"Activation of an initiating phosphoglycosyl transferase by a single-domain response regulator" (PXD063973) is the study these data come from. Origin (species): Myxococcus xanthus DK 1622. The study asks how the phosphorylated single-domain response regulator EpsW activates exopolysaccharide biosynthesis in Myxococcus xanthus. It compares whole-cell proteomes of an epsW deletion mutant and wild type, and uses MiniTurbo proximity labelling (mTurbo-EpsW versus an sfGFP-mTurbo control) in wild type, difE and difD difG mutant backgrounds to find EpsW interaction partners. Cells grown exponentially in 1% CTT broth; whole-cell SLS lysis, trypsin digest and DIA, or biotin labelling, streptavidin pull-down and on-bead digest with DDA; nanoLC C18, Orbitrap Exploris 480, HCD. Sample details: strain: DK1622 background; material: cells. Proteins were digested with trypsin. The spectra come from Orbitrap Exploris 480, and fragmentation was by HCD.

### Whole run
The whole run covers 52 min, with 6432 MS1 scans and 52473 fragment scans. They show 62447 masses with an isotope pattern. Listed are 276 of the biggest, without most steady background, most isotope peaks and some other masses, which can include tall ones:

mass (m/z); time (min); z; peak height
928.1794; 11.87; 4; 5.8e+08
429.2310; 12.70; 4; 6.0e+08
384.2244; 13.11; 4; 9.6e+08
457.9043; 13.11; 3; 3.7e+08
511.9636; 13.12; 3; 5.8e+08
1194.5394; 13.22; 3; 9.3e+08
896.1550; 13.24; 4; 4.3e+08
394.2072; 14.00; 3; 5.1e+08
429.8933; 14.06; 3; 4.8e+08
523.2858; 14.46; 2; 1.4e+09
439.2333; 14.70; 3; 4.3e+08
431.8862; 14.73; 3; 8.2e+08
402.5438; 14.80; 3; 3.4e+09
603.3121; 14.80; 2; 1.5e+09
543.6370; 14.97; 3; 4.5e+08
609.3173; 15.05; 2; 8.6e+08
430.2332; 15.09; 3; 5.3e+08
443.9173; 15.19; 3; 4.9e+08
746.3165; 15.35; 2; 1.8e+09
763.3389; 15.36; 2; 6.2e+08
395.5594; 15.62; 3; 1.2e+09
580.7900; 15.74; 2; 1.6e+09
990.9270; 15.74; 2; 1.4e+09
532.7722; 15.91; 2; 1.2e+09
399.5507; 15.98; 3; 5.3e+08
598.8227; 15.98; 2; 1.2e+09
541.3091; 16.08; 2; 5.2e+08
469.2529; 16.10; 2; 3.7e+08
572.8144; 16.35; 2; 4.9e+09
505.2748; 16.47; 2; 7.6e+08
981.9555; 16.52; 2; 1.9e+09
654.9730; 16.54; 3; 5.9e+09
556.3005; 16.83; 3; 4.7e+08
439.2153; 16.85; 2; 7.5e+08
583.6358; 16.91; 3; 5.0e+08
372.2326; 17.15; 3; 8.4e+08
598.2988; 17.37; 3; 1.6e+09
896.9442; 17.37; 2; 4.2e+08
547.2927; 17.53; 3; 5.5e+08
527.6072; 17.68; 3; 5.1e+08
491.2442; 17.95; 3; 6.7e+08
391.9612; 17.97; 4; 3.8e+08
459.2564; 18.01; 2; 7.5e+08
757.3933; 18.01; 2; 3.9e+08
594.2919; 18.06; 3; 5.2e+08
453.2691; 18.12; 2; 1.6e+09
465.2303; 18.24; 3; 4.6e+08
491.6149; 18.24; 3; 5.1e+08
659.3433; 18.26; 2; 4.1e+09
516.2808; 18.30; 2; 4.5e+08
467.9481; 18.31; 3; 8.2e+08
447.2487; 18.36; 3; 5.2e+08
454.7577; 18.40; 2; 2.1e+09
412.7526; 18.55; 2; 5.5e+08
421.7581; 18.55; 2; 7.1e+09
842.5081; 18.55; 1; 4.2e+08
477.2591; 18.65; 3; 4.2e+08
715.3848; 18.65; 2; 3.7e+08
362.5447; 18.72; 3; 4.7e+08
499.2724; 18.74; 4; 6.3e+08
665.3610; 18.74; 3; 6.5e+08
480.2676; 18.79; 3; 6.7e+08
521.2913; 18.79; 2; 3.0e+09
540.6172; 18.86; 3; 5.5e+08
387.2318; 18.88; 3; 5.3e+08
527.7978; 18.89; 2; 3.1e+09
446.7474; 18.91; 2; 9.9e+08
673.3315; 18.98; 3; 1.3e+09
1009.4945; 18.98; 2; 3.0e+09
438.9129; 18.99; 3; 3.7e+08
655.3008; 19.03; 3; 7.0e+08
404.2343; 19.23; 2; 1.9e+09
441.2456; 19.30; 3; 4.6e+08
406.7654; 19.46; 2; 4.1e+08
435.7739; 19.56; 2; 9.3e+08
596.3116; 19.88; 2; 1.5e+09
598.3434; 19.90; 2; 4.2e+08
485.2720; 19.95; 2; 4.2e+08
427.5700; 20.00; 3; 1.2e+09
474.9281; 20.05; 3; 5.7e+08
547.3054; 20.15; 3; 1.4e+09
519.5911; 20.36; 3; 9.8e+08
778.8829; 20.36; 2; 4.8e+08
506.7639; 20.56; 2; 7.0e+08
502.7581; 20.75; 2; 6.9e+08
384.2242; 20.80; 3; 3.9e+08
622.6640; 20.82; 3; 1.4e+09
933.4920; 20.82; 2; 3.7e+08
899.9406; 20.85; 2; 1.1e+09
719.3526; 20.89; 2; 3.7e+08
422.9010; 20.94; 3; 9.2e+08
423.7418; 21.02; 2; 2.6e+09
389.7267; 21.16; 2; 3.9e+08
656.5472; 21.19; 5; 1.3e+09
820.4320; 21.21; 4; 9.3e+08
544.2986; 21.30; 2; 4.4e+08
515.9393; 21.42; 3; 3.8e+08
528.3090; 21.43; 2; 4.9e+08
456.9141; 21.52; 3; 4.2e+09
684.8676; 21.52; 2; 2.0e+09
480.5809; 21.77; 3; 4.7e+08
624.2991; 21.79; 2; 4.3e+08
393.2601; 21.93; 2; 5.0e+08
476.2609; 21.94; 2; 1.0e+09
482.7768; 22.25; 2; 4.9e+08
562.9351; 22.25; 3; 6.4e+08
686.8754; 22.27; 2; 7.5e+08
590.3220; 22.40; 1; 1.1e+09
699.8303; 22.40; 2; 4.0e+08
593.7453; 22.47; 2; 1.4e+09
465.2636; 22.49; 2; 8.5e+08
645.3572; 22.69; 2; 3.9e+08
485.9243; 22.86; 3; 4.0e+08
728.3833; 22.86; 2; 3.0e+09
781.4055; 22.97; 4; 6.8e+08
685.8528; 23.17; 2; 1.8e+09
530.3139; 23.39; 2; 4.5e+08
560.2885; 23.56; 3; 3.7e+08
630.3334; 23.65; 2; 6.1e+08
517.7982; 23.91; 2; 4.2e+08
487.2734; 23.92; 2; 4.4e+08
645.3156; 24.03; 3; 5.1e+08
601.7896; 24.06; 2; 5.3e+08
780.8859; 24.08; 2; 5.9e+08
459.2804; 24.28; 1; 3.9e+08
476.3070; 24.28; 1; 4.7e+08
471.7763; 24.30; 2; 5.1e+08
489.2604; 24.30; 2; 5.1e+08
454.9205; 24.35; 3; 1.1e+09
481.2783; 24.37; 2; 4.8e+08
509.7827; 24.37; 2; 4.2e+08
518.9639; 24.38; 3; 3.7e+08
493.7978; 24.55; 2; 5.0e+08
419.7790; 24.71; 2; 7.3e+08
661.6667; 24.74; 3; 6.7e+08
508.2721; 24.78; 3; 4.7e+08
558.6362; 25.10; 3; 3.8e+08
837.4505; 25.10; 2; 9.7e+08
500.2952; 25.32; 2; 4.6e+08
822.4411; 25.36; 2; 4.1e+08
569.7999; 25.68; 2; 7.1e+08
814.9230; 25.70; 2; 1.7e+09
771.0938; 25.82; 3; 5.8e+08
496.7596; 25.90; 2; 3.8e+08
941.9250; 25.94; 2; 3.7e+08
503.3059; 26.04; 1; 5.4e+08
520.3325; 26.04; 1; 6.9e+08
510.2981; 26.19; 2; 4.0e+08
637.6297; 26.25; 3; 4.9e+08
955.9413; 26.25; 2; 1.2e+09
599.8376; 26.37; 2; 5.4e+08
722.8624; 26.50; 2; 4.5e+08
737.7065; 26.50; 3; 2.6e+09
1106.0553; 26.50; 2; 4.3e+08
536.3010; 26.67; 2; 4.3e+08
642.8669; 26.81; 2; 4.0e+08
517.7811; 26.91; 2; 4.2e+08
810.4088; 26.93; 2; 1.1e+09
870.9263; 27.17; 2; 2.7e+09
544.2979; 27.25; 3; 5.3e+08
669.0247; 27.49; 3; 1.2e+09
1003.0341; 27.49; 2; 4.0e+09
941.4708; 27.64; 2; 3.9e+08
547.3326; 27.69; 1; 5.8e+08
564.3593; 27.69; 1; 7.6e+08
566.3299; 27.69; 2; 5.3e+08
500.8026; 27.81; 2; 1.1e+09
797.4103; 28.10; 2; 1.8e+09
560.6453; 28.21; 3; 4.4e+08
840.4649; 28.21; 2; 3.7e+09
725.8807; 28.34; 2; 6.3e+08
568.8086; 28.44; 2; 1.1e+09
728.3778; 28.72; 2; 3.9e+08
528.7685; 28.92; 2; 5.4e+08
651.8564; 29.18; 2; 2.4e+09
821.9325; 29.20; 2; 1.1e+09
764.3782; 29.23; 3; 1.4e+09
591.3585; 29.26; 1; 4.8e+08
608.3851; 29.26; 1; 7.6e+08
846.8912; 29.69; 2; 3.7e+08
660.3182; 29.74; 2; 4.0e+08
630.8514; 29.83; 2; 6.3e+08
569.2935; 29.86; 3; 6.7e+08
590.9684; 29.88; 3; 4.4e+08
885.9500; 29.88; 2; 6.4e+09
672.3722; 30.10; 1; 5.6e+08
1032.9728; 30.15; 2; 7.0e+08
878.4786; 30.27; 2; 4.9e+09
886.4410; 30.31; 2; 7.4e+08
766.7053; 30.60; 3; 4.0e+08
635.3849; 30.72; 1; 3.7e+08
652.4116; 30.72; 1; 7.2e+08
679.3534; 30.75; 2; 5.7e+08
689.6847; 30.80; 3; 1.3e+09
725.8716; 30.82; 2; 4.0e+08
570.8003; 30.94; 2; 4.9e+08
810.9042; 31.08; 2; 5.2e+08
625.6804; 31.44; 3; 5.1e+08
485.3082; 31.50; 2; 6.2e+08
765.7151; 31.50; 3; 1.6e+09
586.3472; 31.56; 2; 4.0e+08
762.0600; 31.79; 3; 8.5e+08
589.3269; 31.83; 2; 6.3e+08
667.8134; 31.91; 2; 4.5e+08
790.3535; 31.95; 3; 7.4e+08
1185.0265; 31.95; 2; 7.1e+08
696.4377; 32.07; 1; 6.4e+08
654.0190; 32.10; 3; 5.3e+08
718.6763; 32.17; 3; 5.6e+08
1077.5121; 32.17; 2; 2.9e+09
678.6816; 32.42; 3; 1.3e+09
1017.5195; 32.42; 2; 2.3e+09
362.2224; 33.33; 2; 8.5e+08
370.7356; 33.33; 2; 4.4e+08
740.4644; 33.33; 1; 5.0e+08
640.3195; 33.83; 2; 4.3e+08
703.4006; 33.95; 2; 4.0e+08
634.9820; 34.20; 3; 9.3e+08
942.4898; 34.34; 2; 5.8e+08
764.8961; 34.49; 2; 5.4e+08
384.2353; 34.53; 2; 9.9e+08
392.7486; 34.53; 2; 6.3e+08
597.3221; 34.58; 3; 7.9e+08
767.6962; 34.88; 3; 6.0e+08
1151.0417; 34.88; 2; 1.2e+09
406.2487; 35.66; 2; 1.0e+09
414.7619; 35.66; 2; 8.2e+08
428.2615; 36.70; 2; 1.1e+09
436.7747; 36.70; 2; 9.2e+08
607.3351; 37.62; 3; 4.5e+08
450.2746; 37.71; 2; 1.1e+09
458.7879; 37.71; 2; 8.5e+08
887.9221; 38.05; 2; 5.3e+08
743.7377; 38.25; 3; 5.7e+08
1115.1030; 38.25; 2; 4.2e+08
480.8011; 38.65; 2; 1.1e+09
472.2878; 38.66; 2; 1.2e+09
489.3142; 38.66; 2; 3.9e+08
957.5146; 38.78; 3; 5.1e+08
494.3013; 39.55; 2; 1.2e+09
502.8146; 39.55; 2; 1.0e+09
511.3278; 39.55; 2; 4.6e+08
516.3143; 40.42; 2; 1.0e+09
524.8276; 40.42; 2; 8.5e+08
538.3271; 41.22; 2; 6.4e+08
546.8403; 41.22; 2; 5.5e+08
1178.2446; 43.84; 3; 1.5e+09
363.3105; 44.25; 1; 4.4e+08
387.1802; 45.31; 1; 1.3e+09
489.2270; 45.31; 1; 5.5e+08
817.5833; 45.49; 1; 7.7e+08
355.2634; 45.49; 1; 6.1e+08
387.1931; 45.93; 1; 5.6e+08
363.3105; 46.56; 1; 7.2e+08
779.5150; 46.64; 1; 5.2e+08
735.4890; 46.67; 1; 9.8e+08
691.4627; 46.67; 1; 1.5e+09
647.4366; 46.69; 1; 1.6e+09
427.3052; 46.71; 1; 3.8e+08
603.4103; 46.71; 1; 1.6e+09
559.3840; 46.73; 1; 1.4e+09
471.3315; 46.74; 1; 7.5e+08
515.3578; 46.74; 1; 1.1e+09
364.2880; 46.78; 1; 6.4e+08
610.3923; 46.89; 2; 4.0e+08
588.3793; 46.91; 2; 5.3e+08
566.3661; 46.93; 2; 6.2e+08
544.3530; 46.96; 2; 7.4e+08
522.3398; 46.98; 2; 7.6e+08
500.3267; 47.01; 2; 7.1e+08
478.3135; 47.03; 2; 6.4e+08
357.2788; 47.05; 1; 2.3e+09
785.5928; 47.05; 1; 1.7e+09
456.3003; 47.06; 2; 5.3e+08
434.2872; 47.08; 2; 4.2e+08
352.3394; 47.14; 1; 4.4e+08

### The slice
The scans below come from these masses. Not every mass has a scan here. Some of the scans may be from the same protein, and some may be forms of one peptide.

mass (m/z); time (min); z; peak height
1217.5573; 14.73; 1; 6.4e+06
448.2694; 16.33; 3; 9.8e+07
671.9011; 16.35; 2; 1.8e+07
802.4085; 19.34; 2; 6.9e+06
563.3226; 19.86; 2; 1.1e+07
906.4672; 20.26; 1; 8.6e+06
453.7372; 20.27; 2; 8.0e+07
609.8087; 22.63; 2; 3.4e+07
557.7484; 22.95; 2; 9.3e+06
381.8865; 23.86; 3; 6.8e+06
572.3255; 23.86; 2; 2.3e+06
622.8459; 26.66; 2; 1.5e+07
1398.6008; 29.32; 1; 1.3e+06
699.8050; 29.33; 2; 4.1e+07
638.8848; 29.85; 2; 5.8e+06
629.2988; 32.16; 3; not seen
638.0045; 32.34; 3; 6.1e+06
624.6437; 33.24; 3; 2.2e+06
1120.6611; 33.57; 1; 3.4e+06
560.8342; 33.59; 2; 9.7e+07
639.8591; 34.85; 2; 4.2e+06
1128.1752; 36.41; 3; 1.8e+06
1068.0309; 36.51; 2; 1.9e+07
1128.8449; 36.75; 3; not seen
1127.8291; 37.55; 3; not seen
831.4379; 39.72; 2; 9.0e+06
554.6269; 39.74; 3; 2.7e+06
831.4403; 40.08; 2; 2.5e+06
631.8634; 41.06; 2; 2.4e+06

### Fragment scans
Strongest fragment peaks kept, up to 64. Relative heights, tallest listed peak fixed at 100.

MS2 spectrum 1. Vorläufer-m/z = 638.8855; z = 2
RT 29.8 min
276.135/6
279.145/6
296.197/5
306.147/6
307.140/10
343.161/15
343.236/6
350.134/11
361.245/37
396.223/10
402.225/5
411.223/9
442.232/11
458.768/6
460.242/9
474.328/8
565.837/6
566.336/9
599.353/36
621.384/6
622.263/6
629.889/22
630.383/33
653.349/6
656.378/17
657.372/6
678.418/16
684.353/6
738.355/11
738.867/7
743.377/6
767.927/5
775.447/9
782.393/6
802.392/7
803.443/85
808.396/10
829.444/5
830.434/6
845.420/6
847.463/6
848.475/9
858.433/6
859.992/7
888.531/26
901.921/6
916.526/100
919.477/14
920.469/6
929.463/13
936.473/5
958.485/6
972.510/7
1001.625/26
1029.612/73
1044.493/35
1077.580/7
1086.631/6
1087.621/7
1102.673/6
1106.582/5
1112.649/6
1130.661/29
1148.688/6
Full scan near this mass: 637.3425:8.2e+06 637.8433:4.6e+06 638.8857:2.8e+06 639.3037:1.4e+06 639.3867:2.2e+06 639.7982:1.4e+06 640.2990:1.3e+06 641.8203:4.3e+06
Rank 1: RLTLDGFILTK
Conf.: 99%
From: Signal recognition particle protein (ffh, Q1D2W0)
Ions assigned:
ion	m/z
y_3	361.245
y_4	474.328
y_6	678.418
b_5	599.353
b_6	656.378
b_7	803.443
b_7++	402.225
b_8	916.526
b_8++	458.768
b_9	1029.612
b_10	1130.661
b_10++	565.837
y_3-H2O	343.236
b_10-H2O	1112.649
a_7	775.447
a_8	888.531
Probably mixed in: SFDFEELYTK/2 at m/z 639.80, with b_3 350.134, y_3 411.223, y_5 653.349, y_6 782.393, y_7 929.463, y_8 1044.493

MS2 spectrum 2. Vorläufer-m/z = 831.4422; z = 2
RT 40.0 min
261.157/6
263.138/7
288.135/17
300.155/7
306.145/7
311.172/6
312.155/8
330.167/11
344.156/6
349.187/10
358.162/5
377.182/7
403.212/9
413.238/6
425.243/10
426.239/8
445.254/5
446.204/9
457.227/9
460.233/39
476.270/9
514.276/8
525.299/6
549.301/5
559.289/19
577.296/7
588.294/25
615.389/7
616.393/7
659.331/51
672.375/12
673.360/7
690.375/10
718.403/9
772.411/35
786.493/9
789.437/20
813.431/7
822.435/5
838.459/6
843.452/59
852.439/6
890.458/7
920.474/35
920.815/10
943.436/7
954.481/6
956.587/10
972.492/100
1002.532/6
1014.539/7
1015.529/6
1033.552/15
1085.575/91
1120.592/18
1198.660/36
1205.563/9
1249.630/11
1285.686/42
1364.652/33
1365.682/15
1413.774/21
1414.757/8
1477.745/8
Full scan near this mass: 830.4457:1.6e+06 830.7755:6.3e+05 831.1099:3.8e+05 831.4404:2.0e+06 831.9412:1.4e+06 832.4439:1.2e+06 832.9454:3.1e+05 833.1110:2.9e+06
Rank 1: LAIDESLMAELESIK
Conf.: 90%
From: Signal recognition particle protein (ffh, Q1D2W0)
Ions assigned:
ion	m/z
y_4	476.270
y_6	718.403
y_7	789.437
y_8	920.474
y_9	1033.552
y_10	1120.592
y_11	1249.630
y_12	1364.652
y_13	1477.745
b_4	413.238
y_7-NH3	772.411
precursor-H2O++	822.435

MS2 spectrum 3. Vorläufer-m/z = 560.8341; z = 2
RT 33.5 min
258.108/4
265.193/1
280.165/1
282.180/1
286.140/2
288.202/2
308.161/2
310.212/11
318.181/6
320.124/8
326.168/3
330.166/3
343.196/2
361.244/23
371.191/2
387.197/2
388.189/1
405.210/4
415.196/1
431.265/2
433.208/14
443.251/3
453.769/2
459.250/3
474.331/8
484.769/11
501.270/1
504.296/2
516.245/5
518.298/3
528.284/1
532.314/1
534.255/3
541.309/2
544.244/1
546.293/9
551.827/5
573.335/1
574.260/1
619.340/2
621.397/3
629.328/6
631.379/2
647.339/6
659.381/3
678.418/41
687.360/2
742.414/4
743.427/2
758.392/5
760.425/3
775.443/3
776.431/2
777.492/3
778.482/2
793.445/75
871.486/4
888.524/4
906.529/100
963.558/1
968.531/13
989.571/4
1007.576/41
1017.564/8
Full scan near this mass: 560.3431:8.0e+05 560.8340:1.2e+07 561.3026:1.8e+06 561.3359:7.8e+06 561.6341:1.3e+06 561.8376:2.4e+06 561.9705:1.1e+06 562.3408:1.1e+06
Against scan 1, this peptide measures about 156.10 Da lighter. Shared peaks include that scan's y_3, y_4 and y_6. Moved by the same mass: that scan's b_5 to 443.251 (b_4 here), b_7 to 647.339 (b_6 here), b_8 to 760.425 (b_7 here).
Rank 1: LTLDGFILTK
Conf.: 99%
From: Signal recognition particle protein (ffh, Q1D2W0)
Ions assigned:
ion	m/z
y_3	361.244
y_4	474.331
y_5	621.397
y_6	678.418
y_7	793.445
y_8	906.529
y_8++	453.769
y_9	1007.576
y_9++	504.296
b_4	443.251
b_6	647.339
b_7	760.425
y_7-H2O	775.443
y_8-H2O	888.524
y_9-H2O	989.571
b_3-H2O	310.212
b_6-H2O	629.328
b_7-H2O	742.414
precursor-H2O++	551.827
internal LDG	286.140
internal GFI	318.181
internal DGF	320.124
internal TLD	330.166
internal GFIL	431.265
internal LDGF	433.208

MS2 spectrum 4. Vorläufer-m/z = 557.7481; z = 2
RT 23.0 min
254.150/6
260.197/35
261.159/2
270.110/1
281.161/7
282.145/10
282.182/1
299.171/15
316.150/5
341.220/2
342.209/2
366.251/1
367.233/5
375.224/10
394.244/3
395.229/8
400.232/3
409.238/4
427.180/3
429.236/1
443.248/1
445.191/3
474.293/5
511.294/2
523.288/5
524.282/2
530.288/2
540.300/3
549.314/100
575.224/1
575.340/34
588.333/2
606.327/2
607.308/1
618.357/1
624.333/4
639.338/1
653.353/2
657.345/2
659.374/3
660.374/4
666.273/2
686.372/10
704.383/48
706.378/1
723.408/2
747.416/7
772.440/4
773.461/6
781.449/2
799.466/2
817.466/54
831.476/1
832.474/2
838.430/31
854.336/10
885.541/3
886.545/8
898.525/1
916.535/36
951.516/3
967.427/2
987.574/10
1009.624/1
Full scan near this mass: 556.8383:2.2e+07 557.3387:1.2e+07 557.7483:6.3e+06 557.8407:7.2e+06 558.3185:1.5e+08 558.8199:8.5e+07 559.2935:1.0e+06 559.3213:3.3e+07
Rank 1: FLGMGESMDK
Conf.: 90%
From: Signal recognition particle protein (ffh, Q1D2W0)
Ions assigned:
ion	m/z
y_6	666.273
y_8	854.336
y_9	967.427
b_2	261.159
Probably mixed in: QAVLETVDLK/2 at m/z 558.32, with y_2 260.197, b_3 299.171, y_3 375.224, y_4 474.293, y_5 575.340, y_6 704.383, y_7 817.466, y_8 916.535, y_9 987.574

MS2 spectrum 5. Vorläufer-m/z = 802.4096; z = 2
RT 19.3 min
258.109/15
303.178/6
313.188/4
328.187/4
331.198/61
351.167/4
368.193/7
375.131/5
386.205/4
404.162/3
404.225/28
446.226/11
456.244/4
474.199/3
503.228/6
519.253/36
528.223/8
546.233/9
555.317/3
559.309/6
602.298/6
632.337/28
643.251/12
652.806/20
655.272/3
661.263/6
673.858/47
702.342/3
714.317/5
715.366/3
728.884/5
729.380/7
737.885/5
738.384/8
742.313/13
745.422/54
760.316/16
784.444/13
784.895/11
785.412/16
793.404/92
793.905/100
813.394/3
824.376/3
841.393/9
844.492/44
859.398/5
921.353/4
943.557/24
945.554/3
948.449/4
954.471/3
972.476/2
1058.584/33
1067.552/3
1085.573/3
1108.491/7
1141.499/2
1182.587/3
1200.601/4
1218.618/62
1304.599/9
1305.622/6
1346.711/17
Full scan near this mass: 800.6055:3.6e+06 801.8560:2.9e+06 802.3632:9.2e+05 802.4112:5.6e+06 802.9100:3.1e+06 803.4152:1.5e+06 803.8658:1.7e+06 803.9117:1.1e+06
Rank 1: EQKC(+57.02)DVVLIDTAGR
Conf.: 50%
Other candidates: EQKC(+57.02)DVVIIDTAGR, 50%
These differ only by I and L, which have the same mass.
From: Signal recognition particle protein (ffh, Q1D2W0)
Ions assigned, assuming the first:
ion	m/z
y_3	303.178
y_4	404.225
y_5	519.253
y_6	632.337
y_7	745.422
y_8	844.492
y_9	943.557
y_10	1058.584
y_11	1218.618
y_12	1346.711
y_12++	673.858
y_13++	737.885
b_2	258.109
b_3	386.205
b_4	546.233
b_5	661.263
b_7	859.398
b_8	972.476
b_9	1085.573
b_10	1200.601
y_13-H2O++	728.884
y_13-NH3++	729.380
b_3-H2O	368.193
b_4-H2O	528.223
b_5-H2O	643.251
b_6-H2O	742.313
b_7-H2O	841.393
b_8-H2O	954.471
b_9-H2O	1067.552
b_10-H2O	1182.587
precursor-H2O++	793.404
precursor-NH3++	793.905
internal C(+57.02)DV	375.131
internal KC(+57.02)D	404.162
internal C(+57.02)DVV	474.199
internal KC(+57.02)DV	503.228
y_13++ isotope	738.384

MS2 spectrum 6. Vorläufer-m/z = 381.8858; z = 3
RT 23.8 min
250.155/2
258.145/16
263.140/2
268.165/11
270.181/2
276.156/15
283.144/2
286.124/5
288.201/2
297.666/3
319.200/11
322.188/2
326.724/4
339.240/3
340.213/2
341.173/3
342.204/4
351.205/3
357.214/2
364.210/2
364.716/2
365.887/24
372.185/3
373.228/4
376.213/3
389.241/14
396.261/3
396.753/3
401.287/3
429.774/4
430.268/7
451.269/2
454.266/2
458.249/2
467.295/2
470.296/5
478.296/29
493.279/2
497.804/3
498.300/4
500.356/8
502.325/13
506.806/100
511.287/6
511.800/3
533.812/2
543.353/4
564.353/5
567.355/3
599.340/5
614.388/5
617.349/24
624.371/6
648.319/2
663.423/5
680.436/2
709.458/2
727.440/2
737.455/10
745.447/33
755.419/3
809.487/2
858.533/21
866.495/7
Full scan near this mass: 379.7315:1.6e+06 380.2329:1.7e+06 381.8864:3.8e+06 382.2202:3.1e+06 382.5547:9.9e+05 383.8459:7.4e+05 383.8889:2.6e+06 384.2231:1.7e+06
Rank 1: MGPLKDLLEK
Conf.: 99%
From: Signal recognition particle protein (ffh, Q1D2W0)
Ions assigned:
ion	m/z
y_2	276.156
y_3	389.241
y_4	502.325
y_5	617.349
y_6	745.447
y_6++	373.228
y_7	858.533
y_7++	429.774
y_8++	478.296
y_8+++	319.200
y_9++	506.806
b_3	286.124
b_7	755.419
y_2-H2O	258.145
y_5-H2O	599.340
y_6-H2O	727.440
y_6-NH3++	364.716
y_9-H2O++	497.804
precursor-NH3+++	376.213
internal GPL	268.165
internal PLK	339.240
internal DLL	342.204
internal LKD	357.214
internal GPLK	396.261
internal PLKD	454.266
internal LKDL	470.296
internal PLKDL	567.355
internal PLKDLL	680.436

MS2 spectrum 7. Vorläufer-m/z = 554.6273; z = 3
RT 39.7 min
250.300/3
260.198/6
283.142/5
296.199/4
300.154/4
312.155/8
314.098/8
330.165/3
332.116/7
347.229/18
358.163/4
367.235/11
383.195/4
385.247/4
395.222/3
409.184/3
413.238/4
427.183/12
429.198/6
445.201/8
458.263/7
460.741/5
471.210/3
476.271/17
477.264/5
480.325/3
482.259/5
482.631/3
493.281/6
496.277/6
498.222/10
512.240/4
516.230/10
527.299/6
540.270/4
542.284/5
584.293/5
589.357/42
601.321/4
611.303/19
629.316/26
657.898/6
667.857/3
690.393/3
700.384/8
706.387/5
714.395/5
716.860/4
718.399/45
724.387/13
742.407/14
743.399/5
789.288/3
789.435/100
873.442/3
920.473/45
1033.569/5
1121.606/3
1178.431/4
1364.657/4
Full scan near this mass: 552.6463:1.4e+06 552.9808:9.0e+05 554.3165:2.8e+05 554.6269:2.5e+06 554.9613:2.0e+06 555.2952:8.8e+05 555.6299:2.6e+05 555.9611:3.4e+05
The same neutral mass as scan 2, in a different charge state and at about the same time. Recurring here: that scan's b_4, y_4, y_6, y_7, y_8, y_9 and y_12.
Rank 1: LAIDESLMAELESIK
Conf.: 99%
From: Signal recognition particle protein (ffh, Q1D2W0)
Ions assigned:
ion	m/z
y_2	260.198
y_3	347.229
y_4	476.271
y_5	589.357
y_6	718.399
y_7	789.435
y_7++	395.222
y_8	920.473
y_8++	460.741
y_9	1033.569
y_12	1364.657
b_4	413.238
b_5	542.284
b_6	629.316
b_7	742.407
b_8	873.442
y_4-H2O	458.263
y_6-H2O	700.384
b_6-H2O	611.303
b_7-H2O	724.387
a_4	385.247
a_6	601.321
internal AID	300.154
internal ESL-H2O	312.155
internal ESL	330.165
internal IDE	358.163
internal AIDE	429.198

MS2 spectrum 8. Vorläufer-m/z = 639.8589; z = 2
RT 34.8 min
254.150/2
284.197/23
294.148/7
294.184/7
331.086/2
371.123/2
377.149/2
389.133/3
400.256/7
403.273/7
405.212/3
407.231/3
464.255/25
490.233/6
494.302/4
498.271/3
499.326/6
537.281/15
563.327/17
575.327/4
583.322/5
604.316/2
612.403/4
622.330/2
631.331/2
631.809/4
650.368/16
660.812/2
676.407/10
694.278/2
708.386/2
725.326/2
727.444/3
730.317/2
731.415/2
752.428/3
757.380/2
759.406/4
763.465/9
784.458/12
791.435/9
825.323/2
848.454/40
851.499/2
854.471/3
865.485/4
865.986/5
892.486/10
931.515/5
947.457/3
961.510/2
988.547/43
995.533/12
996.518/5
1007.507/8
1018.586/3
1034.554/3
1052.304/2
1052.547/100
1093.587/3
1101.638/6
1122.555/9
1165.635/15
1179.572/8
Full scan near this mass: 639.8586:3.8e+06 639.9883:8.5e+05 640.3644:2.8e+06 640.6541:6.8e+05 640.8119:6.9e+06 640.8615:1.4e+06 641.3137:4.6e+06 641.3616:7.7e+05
Rank 1: ILGFGDIVGLM(+15.99)K
Conf.: 99%
From: Signal recognition particle protein (ffh, Q1D2W0)
Ions assigned:
ion	m/z
y_2	294.148
y_3	407.231
y_4	464.255
y_5	563.327
y_6	676.407
y_7	791.435
y_8	848.454
y_9	995.533
y_9++	498.271
y_10	1052.547
y_11	1165.635
y_11++	583.322
b_3	284.197
y_4-CH4SO	400.256
y_5-CH4SO	499.326
y_8-CH4SO	784.458
y_10-CH4SO	988.547
y_10-H2O	1034.554
y_11-CH4SO	1101.638
b_9-H2O	854.471
internal GFGD	377.149

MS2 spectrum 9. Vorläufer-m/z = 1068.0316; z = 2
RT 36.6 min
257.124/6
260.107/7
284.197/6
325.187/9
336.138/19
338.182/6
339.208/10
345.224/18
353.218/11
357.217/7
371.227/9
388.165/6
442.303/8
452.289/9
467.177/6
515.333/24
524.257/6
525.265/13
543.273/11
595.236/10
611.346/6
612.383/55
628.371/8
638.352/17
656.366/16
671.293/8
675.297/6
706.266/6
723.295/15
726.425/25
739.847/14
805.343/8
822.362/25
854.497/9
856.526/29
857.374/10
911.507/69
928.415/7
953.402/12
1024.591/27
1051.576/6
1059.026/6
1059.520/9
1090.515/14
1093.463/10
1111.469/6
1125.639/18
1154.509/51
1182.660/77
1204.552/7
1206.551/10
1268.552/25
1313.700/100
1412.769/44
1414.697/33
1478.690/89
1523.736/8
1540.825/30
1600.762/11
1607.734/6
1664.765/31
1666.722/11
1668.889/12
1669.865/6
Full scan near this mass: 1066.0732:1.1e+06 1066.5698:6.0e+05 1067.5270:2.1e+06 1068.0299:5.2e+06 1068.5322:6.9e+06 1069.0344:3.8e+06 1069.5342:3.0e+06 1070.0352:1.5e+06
Rank 1: FGMMQQVMGTIGQNPGLLGR
Conf.: 99%
From: Signal recognition particle protein (ffh, Q1D2W0)
Ions assigned:
ion	m/z
y_3	345.224
y_5	515.333
y_6	612.383
y_7	726.425
y_9	911.507
y_10	1024.591
y_11	1125.639
y_12	1182.660
y_13	1313.700
y_14	1412.769
y_15	1540.825
y_16	1668.889
b_3	336.138
b_4	467.177
b_5	595.236
b_6	723.295
b_7	822.362
b_8	953.402
b_10	1111.469
b_6-NH3	706.266
b_7-NH3	805.343
b_10-H2O	1093.463
b_11-H2O	1206.551
precursor-H2O++	1059.026
precursor-NH3++	1059.520
internal QQ	257.124
internal MQ	260.107
internal GLL	284.197
internal MQQ	388.165

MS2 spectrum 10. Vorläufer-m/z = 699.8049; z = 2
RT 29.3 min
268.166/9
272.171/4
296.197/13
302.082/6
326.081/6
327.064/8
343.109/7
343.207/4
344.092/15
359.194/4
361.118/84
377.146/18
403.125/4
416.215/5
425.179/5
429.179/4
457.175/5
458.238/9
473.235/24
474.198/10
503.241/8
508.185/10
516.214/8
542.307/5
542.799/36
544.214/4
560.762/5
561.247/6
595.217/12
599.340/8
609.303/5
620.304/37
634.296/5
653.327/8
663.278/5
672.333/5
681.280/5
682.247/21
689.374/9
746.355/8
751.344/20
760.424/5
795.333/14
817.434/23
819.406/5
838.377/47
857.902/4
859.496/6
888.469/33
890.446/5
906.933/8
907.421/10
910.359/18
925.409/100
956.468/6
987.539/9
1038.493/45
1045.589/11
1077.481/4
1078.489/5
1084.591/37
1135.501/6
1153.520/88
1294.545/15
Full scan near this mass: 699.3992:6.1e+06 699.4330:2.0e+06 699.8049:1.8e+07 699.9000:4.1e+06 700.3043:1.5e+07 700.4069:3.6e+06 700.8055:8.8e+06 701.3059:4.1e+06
Rank 1: NMDLSSMFGGDPK
Conf.: 99%
From: Signal recognition particle protein (ffh, Q1D2W0)
Ions assigned:
ion	m/z
y_3	359.194
y_4	416.215
y_5	473.235
y_6	620.304
y_7	751.344
y_8	838.377
y_9	925.409
y_10	1038.493
y_11	1153.520
b_3	361.118
b_4	474.198
y_11-H2O	1135.501
b_3-H2O	343.109
b_3-NH3	344.092
b_4-NH3	457.175
internal FGGD	377.146
Probably mixed in: VTLPVAGAFAQAPR/2 at m/z 699.40, with y_2 272.171, y_3 343.207, y_5 542.307, y_6 689.374, y_8 817.434, y_9 888.469, y_10 987.539, y_11 1084.591

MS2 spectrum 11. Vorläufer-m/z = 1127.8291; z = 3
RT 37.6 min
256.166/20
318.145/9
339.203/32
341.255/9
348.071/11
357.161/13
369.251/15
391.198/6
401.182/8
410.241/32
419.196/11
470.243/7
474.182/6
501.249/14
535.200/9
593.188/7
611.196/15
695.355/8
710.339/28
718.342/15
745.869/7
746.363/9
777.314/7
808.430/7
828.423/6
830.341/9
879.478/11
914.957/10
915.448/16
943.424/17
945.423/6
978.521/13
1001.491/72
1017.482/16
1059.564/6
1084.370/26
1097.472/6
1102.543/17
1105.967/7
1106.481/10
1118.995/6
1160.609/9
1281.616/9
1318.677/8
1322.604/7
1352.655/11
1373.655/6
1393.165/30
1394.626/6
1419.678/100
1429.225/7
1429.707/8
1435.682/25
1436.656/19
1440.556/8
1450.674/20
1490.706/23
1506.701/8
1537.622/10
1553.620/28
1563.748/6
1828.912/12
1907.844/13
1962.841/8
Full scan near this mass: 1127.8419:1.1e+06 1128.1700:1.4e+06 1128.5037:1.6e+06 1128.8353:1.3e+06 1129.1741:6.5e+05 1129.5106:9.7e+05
Rank 1: MMSGGM(+15.99)PGMGMPMQLPQIAPGYTPPMGQAAMAK
Conf.: 35%
Other candidates: MM(+15.99)SGGMPGMGMPMQLPQIAPGYTPPMGQAAMAK, 35%; M(+15.99)MSGGMPGMGMPMQLPQIAPGYTPPMGQAAMAK, 20%
Localization is not certain.
From: Signal recognition particle protein (ffh, Q1D2W0)
Ions assigned, assuming the first:
ion	m/z
y_10	1001.491
y_10++	501.249
y_11	1102.543
y_13	1322.604
y_14	1419.678
y_14++	710.339
y_15	1490.706
y_15++	745.869
y_18	1828.912
y_18++	914.957
b_6	611.196
b_11	1084.370
b_15	1553.620
b_19	1962.841
y_28-H2O++	1450.674
b_6-H2O	593.188
internal PGY	318.145
internal QLP	339.203
internal PMQ	357.161
internal PQIA	410.241
internal PMQL	470.243
internal PGMGM	474.182
internal PMQLPQ	695.355

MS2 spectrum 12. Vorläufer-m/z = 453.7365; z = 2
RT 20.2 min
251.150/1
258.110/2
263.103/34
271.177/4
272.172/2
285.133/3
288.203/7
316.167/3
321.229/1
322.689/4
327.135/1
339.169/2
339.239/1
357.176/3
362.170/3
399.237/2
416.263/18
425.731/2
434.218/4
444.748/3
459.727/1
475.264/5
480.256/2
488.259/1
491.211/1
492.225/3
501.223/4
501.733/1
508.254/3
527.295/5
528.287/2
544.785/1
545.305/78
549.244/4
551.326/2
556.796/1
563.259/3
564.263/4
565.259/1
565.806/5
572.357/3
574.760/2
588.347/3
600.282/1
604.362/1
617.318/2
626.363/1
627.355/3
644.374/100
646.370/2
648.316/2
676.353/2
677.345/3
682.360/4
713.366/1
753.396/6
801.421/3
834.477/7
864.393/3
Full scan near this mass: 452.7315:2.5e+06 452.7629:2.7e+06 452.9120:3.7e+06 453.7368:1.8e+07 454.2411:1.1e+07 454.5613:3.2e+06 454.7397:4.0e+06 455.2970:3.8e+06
Rank 1: DFVEQIR
Conf.: 99%
From: Signal recognition particle protein (ffh, Q1D2W0)
Ions assigned:
ion	m/z
y_2	288.203
y_3	416.263
y_4	545.305
y_5	644.374
y_5++	322.689
b_2	263.103
b_3	362.170
b_4	491.211
y_2-NH3	271.177
y_3-NH3	399.237
y_4-H2O	527.295
y_5-H2O	626.363
internal EQ	258.110
internal VEQ-H2O	339.169
internal VEQ	357.176

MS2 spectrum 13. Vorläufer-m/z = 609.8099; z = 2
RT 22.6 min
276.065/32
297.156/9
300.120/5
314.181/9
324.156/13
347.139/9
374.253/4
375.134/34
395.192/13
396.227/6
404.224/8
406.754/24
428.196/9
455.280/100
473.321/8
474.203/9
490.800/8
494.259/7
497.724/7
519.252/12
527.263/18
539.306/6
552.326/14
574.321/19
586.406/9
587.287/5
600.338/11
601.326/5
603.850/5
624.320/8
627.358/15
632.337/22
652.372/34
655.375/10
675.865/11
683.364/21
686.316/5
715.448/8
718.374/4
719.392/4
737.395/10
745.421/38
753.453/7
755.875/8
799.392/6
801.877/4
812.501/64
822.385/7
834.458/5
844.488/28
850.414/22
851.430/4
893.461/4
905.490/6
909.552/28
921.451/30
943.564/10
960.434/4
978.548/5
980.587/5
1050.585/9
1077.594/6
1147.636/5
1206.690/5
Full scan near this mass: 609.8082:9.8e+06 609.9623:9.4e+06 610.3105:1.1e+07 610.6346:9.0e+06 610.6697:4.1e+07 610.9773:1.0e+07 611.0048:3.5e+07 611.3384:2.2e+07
Rank 1: C(+57.02)DVVLIDTAGR
Conf.: 50%
Other candidates: C(+57.02)DVVIIDTAGR, 50%
These differ only by I and L, which have the same mass.
From: Signal recognition particle protein (ffh, Q1D2W0)
Ions assigned, assuming the first:
ion	m/z
y_4	404.224
y_5	519.252
y_6	632.337
y_7	745.421
y_8	844.488
y_9	943.564
b_2	276.065
b_3	375.134
b_4	474.203
b_5	587.287
a_3	347.139
Probably mixed in: VPAQMPPEAPPELVAKR/3 at m/z 610.67, with y_3 374.253, b_4 396.227, y_4 473.321, b_5 527.263, y_5 586.406, b_6 624.320, y_6 715.448, y_7 812.501, b_8 850.414, y_8 909.552, b_9 921.451, y_9 980.587, y_11 1206.690

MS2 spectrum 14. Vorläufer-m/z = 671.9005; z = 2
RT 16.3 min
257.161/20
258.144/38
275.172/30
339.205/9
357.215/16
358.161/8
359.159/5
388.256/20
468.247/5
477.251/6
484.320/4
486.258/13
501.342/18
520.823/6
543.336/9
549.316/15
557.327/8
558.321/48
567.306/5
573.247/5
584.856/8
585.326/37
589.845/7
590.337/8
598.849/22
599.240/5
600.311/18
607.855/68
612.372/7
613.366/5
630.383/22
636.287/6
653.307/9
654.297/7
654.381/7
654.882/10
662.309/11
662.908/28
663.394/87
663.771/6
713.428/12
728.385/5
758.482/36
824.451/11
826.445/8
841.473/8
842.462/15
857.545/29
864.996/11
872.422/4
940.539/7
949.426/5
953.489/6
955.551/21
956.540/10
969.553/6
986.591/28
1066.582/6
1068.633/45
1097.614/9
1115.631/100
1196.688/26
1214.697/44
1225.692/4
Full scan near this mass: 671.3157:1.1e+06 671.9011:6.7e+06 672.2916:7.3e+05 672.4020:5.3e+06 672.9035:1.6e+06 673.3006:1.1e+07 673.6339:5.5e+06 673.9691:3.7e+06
Rank 1: KVEEVKELLQK
Conf.: 99%
From: Signal recognition particle protein (ffh, Q1D2W0)
Ions assigned:
ion	m/z
y_2	275.172
y_3	388.256
y_4	501.342
y_5	630.383
y_6	758.482
y_7	857.545
y_8	986.591
y_9	1115.631
y_9++	558.321
y_10	1214.697
y_10++	607.855
b_3	357.215
b_4	486.258
b_5	585.326
b_6	713.428
b_7	842.462
b_8	955.551
b_9	1068.633
b_10	1196.688
b_10++	598.849
y_2-H2O	257.161
y_2-NH3	258.144
y_4-NH3	484.320
y_5-H2O	612.372
y_5-NH3	613.366
y_8-NH3	969.553
y_9-H2O	1097.614
y_9-H2O++	549.316
b_3-H2O	339.205
b_4-H2O	468.247
b_7-H2O	824.451
b_10-H2O++	589.845
b_10-NH3++	590.337
a_5	557.327
precursor-NH3++	663.394
internal VEE	358.161

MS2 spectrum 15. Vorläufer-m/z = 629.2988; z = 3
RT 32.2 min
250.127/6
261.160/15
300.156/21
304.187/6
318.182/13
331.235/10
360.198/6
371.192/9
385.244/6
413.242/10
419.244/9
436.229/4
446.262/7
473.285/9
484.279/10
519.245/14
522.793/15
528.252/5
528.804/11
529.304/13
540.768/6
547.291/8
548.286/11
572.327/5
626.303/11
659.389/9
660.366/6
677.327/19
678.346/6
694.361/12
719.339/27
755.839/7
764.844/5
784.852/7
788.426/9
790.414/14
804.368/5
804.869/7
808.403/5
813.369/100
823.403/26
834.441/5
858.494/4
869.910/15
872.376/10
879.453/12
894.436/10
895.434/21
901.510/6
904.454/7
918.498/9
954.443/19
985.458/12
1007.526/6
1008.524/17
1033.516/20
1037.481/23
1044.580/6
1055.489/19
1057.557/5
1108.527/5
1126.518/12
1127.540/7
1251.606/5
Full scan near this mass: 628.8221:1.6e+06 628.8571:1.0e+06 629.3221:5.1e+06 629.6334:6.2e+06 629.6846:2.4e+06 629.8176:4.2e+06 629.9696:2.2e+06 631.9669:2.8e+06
Rank 1: FLGMGESMDKLEEFRP
Conf.: 99%
From: Signal recognition particle protein (ffh, Q1D2W0)
Ions assigned:
ion	m/z
y_3	419.244
y_4	548.286
y_5	677.327
y_6	790.414
y_7	918.498
y_8	1033.516
y_10	1251.606
y_10++	626.303
y_12++	719.339
y_13++	784.852
y_14++	813.369
y_15++	869.910
b_2	261.160
b_3	318.182
y_14-H2O++	804.368
y_14-NH3++	804.869
internal LEEF	519.245

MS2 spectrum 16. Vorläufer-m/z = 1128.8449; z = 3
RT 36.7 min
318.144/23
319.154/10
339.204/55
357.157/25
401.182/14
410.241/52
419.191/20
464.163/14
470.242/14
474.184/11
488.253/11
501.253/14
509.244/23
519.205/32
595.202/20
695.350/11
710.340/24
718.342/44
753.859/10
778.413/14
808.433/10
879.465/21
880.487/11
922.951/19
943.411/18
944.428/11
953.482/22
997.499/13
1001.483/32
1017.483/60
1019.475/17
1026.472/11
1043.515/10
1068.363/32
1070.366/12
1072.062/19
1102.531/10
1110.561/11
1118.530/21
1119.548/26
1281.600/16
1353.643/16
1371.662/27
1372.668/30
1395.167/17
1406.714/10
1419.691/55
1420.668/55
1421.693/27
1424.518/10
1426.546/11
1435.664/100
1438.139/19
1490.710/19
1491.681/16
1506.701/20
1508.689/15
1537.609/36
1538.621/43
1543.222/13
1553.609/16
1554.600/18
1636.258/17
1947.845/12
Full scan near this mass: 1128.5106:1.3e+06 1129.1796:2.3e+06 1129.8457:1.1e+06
Rank 1: MMSGGMPGMGMPMQLPQIAPGYTPPM(+15.99)GQAAMAK at M+3
Conf.: 55%
Other candidates: MMSGGMPGMGMPMQLPQIAPGYTPPMGQAAM(+15.99)AK at M+3, 35%
Localization is not certain.
From: Signal recognition particle protein (ffh, Q1D2W0)
Ions assigned, assuming the first:
ion	m/z
y_10	1017.483
y_10++	509.244
y_11	1118.530
y_12	1281.600
y_14	1435.664
y_14++	718.342
y_15	1506.701
y_15++	753.859
y_18++	922.951
y_20++	1043.515
b_5	464.163
b_6	595.202
b_14	1424.518
b_15	1537.609
y_10-CH4SO	953.482
y_14-CH4SO	1371.662
internal PGY	318.144
internal QLP	339.204
internal PMQ	357.157
internal PQIA	410.241
internal PGYT	419.191
internal PMQL	470.242
internal PGMGM	474.184
internal PMQLPQ	695.350
y_14-CH4SO isotope	1372.668
b_15 isotope	1538.621

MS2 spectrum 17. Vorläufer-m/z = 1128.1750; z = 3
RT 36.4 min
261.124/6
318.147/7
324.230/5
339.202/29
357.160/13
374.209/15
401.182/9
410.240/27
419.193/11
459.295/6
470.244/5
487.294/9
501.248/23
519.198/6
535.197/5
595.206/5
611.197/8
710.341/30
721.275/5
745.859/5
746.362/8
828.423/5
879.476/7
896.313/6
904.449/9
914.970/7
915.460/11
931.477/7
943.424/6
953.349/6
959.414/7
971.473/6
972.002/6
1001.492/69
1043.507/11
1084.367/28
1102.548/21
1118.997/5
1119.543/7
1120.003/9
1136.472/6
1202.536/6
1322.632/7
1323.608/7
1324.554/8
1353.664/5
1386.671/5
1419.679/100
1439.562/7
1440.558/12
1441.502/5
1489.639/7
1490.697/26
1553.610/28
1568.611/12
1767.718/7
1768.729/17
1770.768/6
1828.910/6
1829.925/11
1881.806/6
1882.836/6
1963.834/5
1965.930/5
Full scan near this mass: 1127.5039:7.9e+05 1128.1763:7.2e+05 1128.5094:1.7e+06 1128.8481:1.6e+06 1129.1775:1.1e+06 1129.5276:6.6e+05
Rank 1: M(+15.99)MSGGMPGMGMPMQLPQIAPGYTPPMGQAAMAK at M+1
Conf.: 60%
Other candidates: MMSGGM(+15.99)PGMGMPMQLPQ(+0.98)IAPGYTPPMGQAAMAK, 10%; MM(+15.99)SGGMPGMGMPMQLPQ(+0.98)IAPGYTPPMGQAAMAK, 5%; MMSGGMPGM(+15.99)GMPMQLPQ(+0.98)IAPGYTPPMGQAAMAK, 5%
From: Signal recognition particle protein (ffh, Q1D2W0), if the peptide is right
Ions assigned, assuming the first:
ion	m/z
y_9	904.449
y_10	1001.492
y_10++	501.248
y_11	1102.548
y_13	1322.632
y_14	1419.679
y_14++	710.341
y_15	1490.697
y_15++	745.859
y_18	1828.910
y_18++	914.970
b_6	611.197
b_9	896.313
b_10	953.349
b_11	1084.367
b_15	1553.610
internal PGY	318.147
internal QLP	339.202
internal PMQ	357.160
internal PQIA	410.240
internal PGYT	419.193
internal PMQL	470.244
y_15++ isotope	746.362
y_18 isotope	1829.925

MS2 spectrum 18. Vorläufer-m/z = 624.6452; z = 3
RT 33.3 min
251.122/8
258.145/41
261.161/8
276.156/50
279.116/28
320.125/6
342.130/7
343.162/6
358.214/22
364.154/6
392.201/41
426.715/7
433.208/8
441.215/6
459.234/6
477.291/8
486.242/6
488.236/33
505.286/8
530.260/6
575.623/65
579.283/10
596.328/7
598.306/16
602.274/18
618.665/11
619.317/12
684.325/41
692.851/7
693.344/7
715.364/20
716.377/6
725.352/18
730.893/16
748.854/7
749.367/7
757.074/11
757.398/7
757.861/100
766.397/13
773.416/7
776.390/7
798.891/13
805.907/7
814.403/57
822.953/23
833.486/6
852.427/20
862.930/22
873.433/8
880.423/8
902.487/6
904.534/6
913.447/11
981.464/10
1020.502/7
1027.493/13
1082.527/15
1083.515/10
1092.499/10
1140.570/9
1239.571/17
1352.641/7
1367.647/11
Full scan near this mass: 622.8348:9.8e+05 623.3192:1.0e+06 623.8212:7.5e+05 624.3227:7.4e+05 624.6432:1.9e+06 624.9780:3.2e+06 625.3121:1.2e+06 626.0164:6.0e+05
Rank 1: FPLFGDLTEHLNPDEK
Conf.: 99%
From: Signal recognition particle protein (ffh, Q1D2W0)
Ions assigned:
ion	m/z
y_2	276.156
y_4	488.236
y_5	602.274
y_6	715.364
y_7	852.427
y_7++	426.715
y_8	981.464
y_10++	598.306
y_12	1367.647
y_12++	684.325
y_13++	757.861
y_14++	814.403
y_15++	862.930
y_15+++	575.623
b_3	358.214
b_4	505.286
b_9	1020.502
b_10++	579.283
b_12++	692.851
b_14++	798.891
y_2-H2O	258.145
y_13-H2O++	748.854
a_4	477.291
internal LF	261.161
internal FGD	320.125
internal PDE	342.130
internal LFGD	433.208
internal PLFGD	530.260

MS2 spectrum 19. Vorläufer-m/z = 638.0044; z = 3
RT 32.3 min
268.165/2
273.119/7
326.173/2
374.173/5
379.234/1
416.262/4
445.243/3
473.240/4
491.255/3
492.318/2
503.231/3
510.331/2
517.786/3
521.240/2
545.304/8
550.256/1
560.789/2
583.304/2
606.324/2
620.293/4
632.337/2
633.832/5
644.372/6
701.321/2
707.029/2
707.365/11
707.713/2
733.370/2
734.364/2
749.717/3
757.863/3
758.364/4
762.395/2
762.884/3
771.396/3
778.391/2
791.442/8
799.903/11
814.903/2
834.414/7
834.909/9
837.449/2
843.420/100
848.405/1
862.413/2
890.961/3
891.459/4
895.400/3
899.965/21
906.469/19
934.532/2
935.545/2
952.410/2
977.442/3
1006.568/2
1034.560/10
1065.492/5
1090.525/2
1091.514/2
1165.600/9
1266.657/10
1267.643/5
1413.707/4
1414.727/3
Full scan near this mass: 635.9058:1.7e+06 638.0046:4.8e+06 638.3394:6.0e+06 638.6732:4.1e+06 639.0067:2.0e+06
Against scan 12, the neutral mass is about 1005.53 Da heavier. The peaks in common include scan 12's y_3, y_4 and y_5.
Rank 1: LLSGQFTMKDFVEQIR
Conf.: 99%
From: Signal recognition particle protein (ffh, Q1D2W0)
Ions assigned:
ion	m/z
y_3	416.262
y_4	545.304
y_5	644.372
y_6	791.442
y_7	906.469
y_8	1034.560
y_8++	517.786
y_9	1165.600
y_9++	583.304
y_10	1266.657
y_10++	633.832
y_11	1413.707
y_11++	707.365
y_12++	771.396
y_13++	799.903
y_14++	843.420
y_15++	899.965
y_12-H2O++	762.395
y_12-NH3++	762.884
y_14-H2O++	834.414
y_14-NH3++	834.909
y_15-H2O++	890.961
y_15-NH3++	891.459
precursor-NH3+++	632.337
internal SGQ	273.119
Probably mixed in: ALLDELAQDMR/2 at m/z 637.82, with y_6 733.370, y_7 862.413, y_8 977.442, y_9 1090.525

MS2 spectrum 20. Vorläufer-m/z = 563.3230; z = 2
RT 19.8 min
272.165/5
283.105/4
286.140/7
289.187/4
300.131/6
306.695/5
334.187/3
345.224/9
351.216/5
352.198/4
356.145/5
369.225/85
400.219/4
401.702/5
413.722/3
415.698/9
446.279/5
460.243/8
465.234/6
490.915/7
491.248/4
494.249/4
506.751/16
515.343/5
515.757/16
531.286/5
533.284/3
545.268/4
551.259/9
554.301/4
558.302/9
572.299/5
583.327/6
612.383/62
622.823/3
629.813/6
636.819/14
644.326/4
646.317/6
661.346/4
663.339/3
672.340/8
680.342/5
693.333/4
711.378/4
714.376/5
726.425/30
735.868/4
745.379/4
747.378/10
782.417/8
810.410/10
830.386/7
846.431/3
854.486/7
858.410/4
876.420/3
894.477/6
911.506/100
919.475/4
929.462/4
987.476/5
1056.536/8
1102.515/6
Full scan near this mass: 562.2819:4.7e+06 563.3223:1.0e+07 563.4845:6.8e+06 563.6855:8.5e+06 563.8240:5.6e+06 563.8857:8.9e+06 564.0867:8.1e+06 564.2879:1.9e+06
Against scan 9, the neutral mass is about 1009.42 Da lighter. Shared peaks include that scan's y_3, y_6, y_7 and y_9.
Rank 1: TIGQNPGLLGR
Conf.: 99%
From: Signal recognition particle protein (ffh, Q1D2W0)
Ions assigned:
ion	m/z
y_3	345.224
y_6	612.383
y_6++	306.695
y_7	726.425
y_8	854.486
y_9	911.506
b_4	400.219
y_9-NH3	894.477
internal GQN	300.131

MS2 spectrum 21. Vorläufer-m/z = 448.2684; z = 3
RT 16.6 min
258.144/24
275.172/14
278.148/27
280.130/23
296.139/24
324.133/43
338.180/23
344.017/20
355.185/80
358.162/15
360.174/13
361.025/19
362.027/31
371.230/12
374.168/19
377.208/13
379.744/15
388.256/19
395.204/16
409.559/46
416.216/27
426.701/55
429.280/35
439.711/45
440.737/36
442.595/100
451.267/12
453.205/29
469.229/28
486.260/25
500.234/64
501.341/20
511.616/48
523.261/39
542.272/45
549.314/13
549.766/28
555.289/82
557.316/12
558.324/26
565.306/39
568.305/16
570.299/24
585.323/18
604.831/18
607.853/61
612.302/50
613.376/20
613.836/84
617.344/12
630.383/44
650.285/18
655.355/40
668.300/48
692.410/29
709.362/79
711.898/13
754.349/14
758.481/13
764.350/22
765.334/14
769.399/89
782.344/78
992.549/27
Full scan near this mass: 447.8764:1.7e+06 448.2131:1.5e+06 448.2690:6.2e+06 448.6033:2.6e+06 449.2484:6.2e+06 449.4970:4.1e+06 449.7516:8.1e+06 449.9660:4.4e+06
The same neutral mass as scan 14, at another charge and at about the same time. Recurring here: scan 14's b_5, y_2, y_3, y_4, y_5, y_6, y_9++ and y_10++.
Rank 1: KVEEVKELLQK
Conf.: 99%
From: Signal recognition particle protein (ffh, Q1D2W0)
Ions assigned:
ion	m/z
y_2	275.172
y_3	388.256
y_4	501.341
y_5	630.383
y_6	758.481
y_6++	379.744
y_7++	429.280
y_9++	558.324
y_10++	607.853
b_4	486.260
b_5	585.323
y_2-NH3	258.144
y_3-NH3	371.230
y_9-H2O++	549.314
b_4-NH3	469.229
b_5-NH3	568.305
precursor-NH3+++	442.595
internal VEE	358.162

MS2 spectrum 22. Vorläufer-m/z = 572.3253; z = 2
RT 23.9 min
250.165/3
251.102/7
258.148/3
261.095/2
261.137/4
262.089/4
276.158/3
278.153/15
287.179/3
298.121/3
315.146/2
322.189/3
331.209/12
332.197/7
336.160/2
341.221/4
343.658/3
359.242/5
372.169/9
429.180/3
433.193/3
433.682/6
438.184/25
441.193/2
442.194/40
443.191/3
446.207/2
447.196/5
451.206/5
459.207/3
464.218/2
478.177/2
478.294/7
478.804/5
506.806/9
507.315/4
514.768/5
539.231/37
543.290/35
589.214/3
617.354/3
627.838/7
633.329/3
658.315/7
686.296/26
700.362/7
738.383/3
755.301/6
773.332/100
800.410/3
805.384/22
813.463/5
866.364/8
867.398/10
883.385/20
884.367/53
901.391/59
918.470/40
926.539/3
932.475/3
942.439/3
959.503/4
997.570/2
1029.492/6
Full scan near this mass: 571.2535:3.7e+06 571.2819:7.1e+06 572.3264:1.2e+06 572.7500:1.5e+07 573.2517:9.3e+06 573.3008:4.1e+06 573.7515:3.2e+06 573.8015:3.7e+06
Same neutral mass as scan 6, in a different charge state and at about the same time. Recurring here: scan 6's y_2, y_5, y_8++ and y_9++.
Rank 1: MGPLKDLLEK
Conf.: 90%
From: Signal recognition particle protein (ffh, Q1D2W0)
Ions assigned:
ion	m/z
y_2	276.158
y_5	617.354
y_8++	478.294
y_9++	506.806
y_2-H2O	258.148
b_7-NH3	738.383
Probably mixed in: GWQSFTC(+57.02)MK/2 at m/z 572.75, with y_2 278.153, b_3 372.169, y_3 438.184, y_4 539.231, y_5 686.296, y_6 773.332, y_7 901.391

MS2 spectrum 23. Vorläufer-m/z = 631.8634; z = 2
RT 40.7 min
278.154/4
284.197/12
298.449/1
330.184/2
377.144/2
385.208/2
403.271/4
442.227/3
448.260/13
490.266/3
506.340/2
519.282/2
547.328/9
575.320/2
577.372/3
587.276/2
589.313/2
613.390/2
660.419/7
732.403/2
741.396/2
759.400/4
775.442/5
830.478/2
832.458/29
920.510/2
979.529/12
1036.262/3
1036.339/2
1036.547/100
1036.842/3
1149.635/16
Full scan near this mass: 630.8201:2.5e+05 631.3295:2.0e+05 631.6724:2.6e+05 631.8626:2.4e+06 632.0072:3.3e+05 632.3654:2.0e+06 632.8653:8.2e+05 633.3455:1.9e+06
Against scan 8, the neutral mass is about 15.99 Da lighter. Shared peaks include scan 8's b_3. Moved by the same mass: that scan's y_2 to 278.154, y_4 to 448.260, y_5 to 547.328, y_6 to 660.419, y_7 to 775.442.
Rank 1: ILGFGDIVGLMK
Conf.: 99%
From: Signal recognition particle protein (ffh, Q1D2W0)
Ions assigned:
ion	m/z
y_2	278.154
y_4	448.260
y_5	547.328
y_6	660.419
y_7	775.442
y_8	832.458
y_9	979.529
y_9++	490.266
y_10	1036.547
y_11	1149.635
y_11++	575.320
b_3	284.197
internal GFGD	377.144
internal GDIV	385.208

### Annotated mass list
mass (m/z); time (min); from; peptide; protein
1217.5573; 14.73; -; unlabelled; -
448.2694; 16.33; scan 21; KVEEVKELLQK; ffh
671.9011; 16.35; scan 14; KVEEVKELLQK; ffh
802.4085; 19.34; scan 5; EQKC(+57.02)DVVLIDTAGR (I or L uncertain); ffh
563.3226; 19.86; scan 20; TIGQNPGLLGR; ffh
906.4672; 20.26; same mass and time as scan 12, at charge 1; DFVEQIR; ffh
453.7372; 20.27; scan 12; DFVEQIR; ffh
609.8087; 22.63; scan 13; C(+57.02)DVVLIDTAGR (I or L uncertain); ffh
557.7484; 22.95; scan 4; FLGMGESMDK; ffh
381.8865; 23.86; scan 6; MGPLKDLLEK; ffh
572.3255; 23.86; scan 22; MGPLKDLLEK; ffh
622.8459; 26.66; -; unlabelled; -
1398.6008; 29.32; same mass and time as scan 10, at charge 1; NMDLSSMFGGDPK; ffh
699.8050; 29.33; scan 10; NMDLSSMFGGDPK; ffh
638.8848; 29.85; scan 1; RLTLDGFILTK; ffh
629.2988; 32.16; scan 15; FLGMGESMDKLEEFRP; ffh
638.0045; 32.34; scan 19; LLSGQFTMKDFVEQIR; ffh
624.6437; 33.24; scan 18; FPLFGDLTEHLNPDEK; ffh
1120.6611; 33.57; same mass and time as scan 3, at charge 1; LTLDGFILTK; ffh
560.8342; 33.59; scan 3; LTLDGFILTK; ffh
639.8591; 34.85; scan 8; ILGFGDIVGLM(+15.99)K; ffh
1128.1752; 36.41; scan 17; M(+15.99)MSGGMPGMGMPMQLPQIAPGYTPPMGQAAMAK at M+1 (uncertain); ffh, if the peptide is right
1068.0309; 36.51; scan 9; FGMMQQVMGTIGQNPGLLGR; ffh
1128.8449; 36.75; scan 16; MMSGGMPGMGMPMQLPQIAPGYTPPM(+15.99)GQAAMAK at M+3 (site uncertain); ffh
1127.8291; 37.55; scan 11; MMSGGM(+15.99)PGMGMPMQLPQIAPGYTPPMGQAAMAK (site uncertain); ffh
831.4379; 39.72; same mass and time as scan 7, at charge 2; LAIDESLMAELESIK; ffh
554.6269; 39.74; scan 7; LAIDESLMAELESIK; ffh
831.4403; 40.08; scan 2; LAIDESLMAELESIK; ffh
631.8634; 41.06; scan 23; ILGFGDIVGLMK; ffh

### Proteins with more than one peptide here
- Scans 1, 2, 3, 4, 5, 6, 7, 8, 9, 10, 11, 12, 13, 14, 15, 16, 18, 19, 20, 21, 22 and 23: 17 peptides of Signal recognition particle protein (ffh, Q1D2W0). These scans cover residues 190-218, 248-258, 281-296, 303-314, 332-347, 352-377, 415-445, 460-472 and 477-509 of its 548 residues. Scan 17 may belong here too.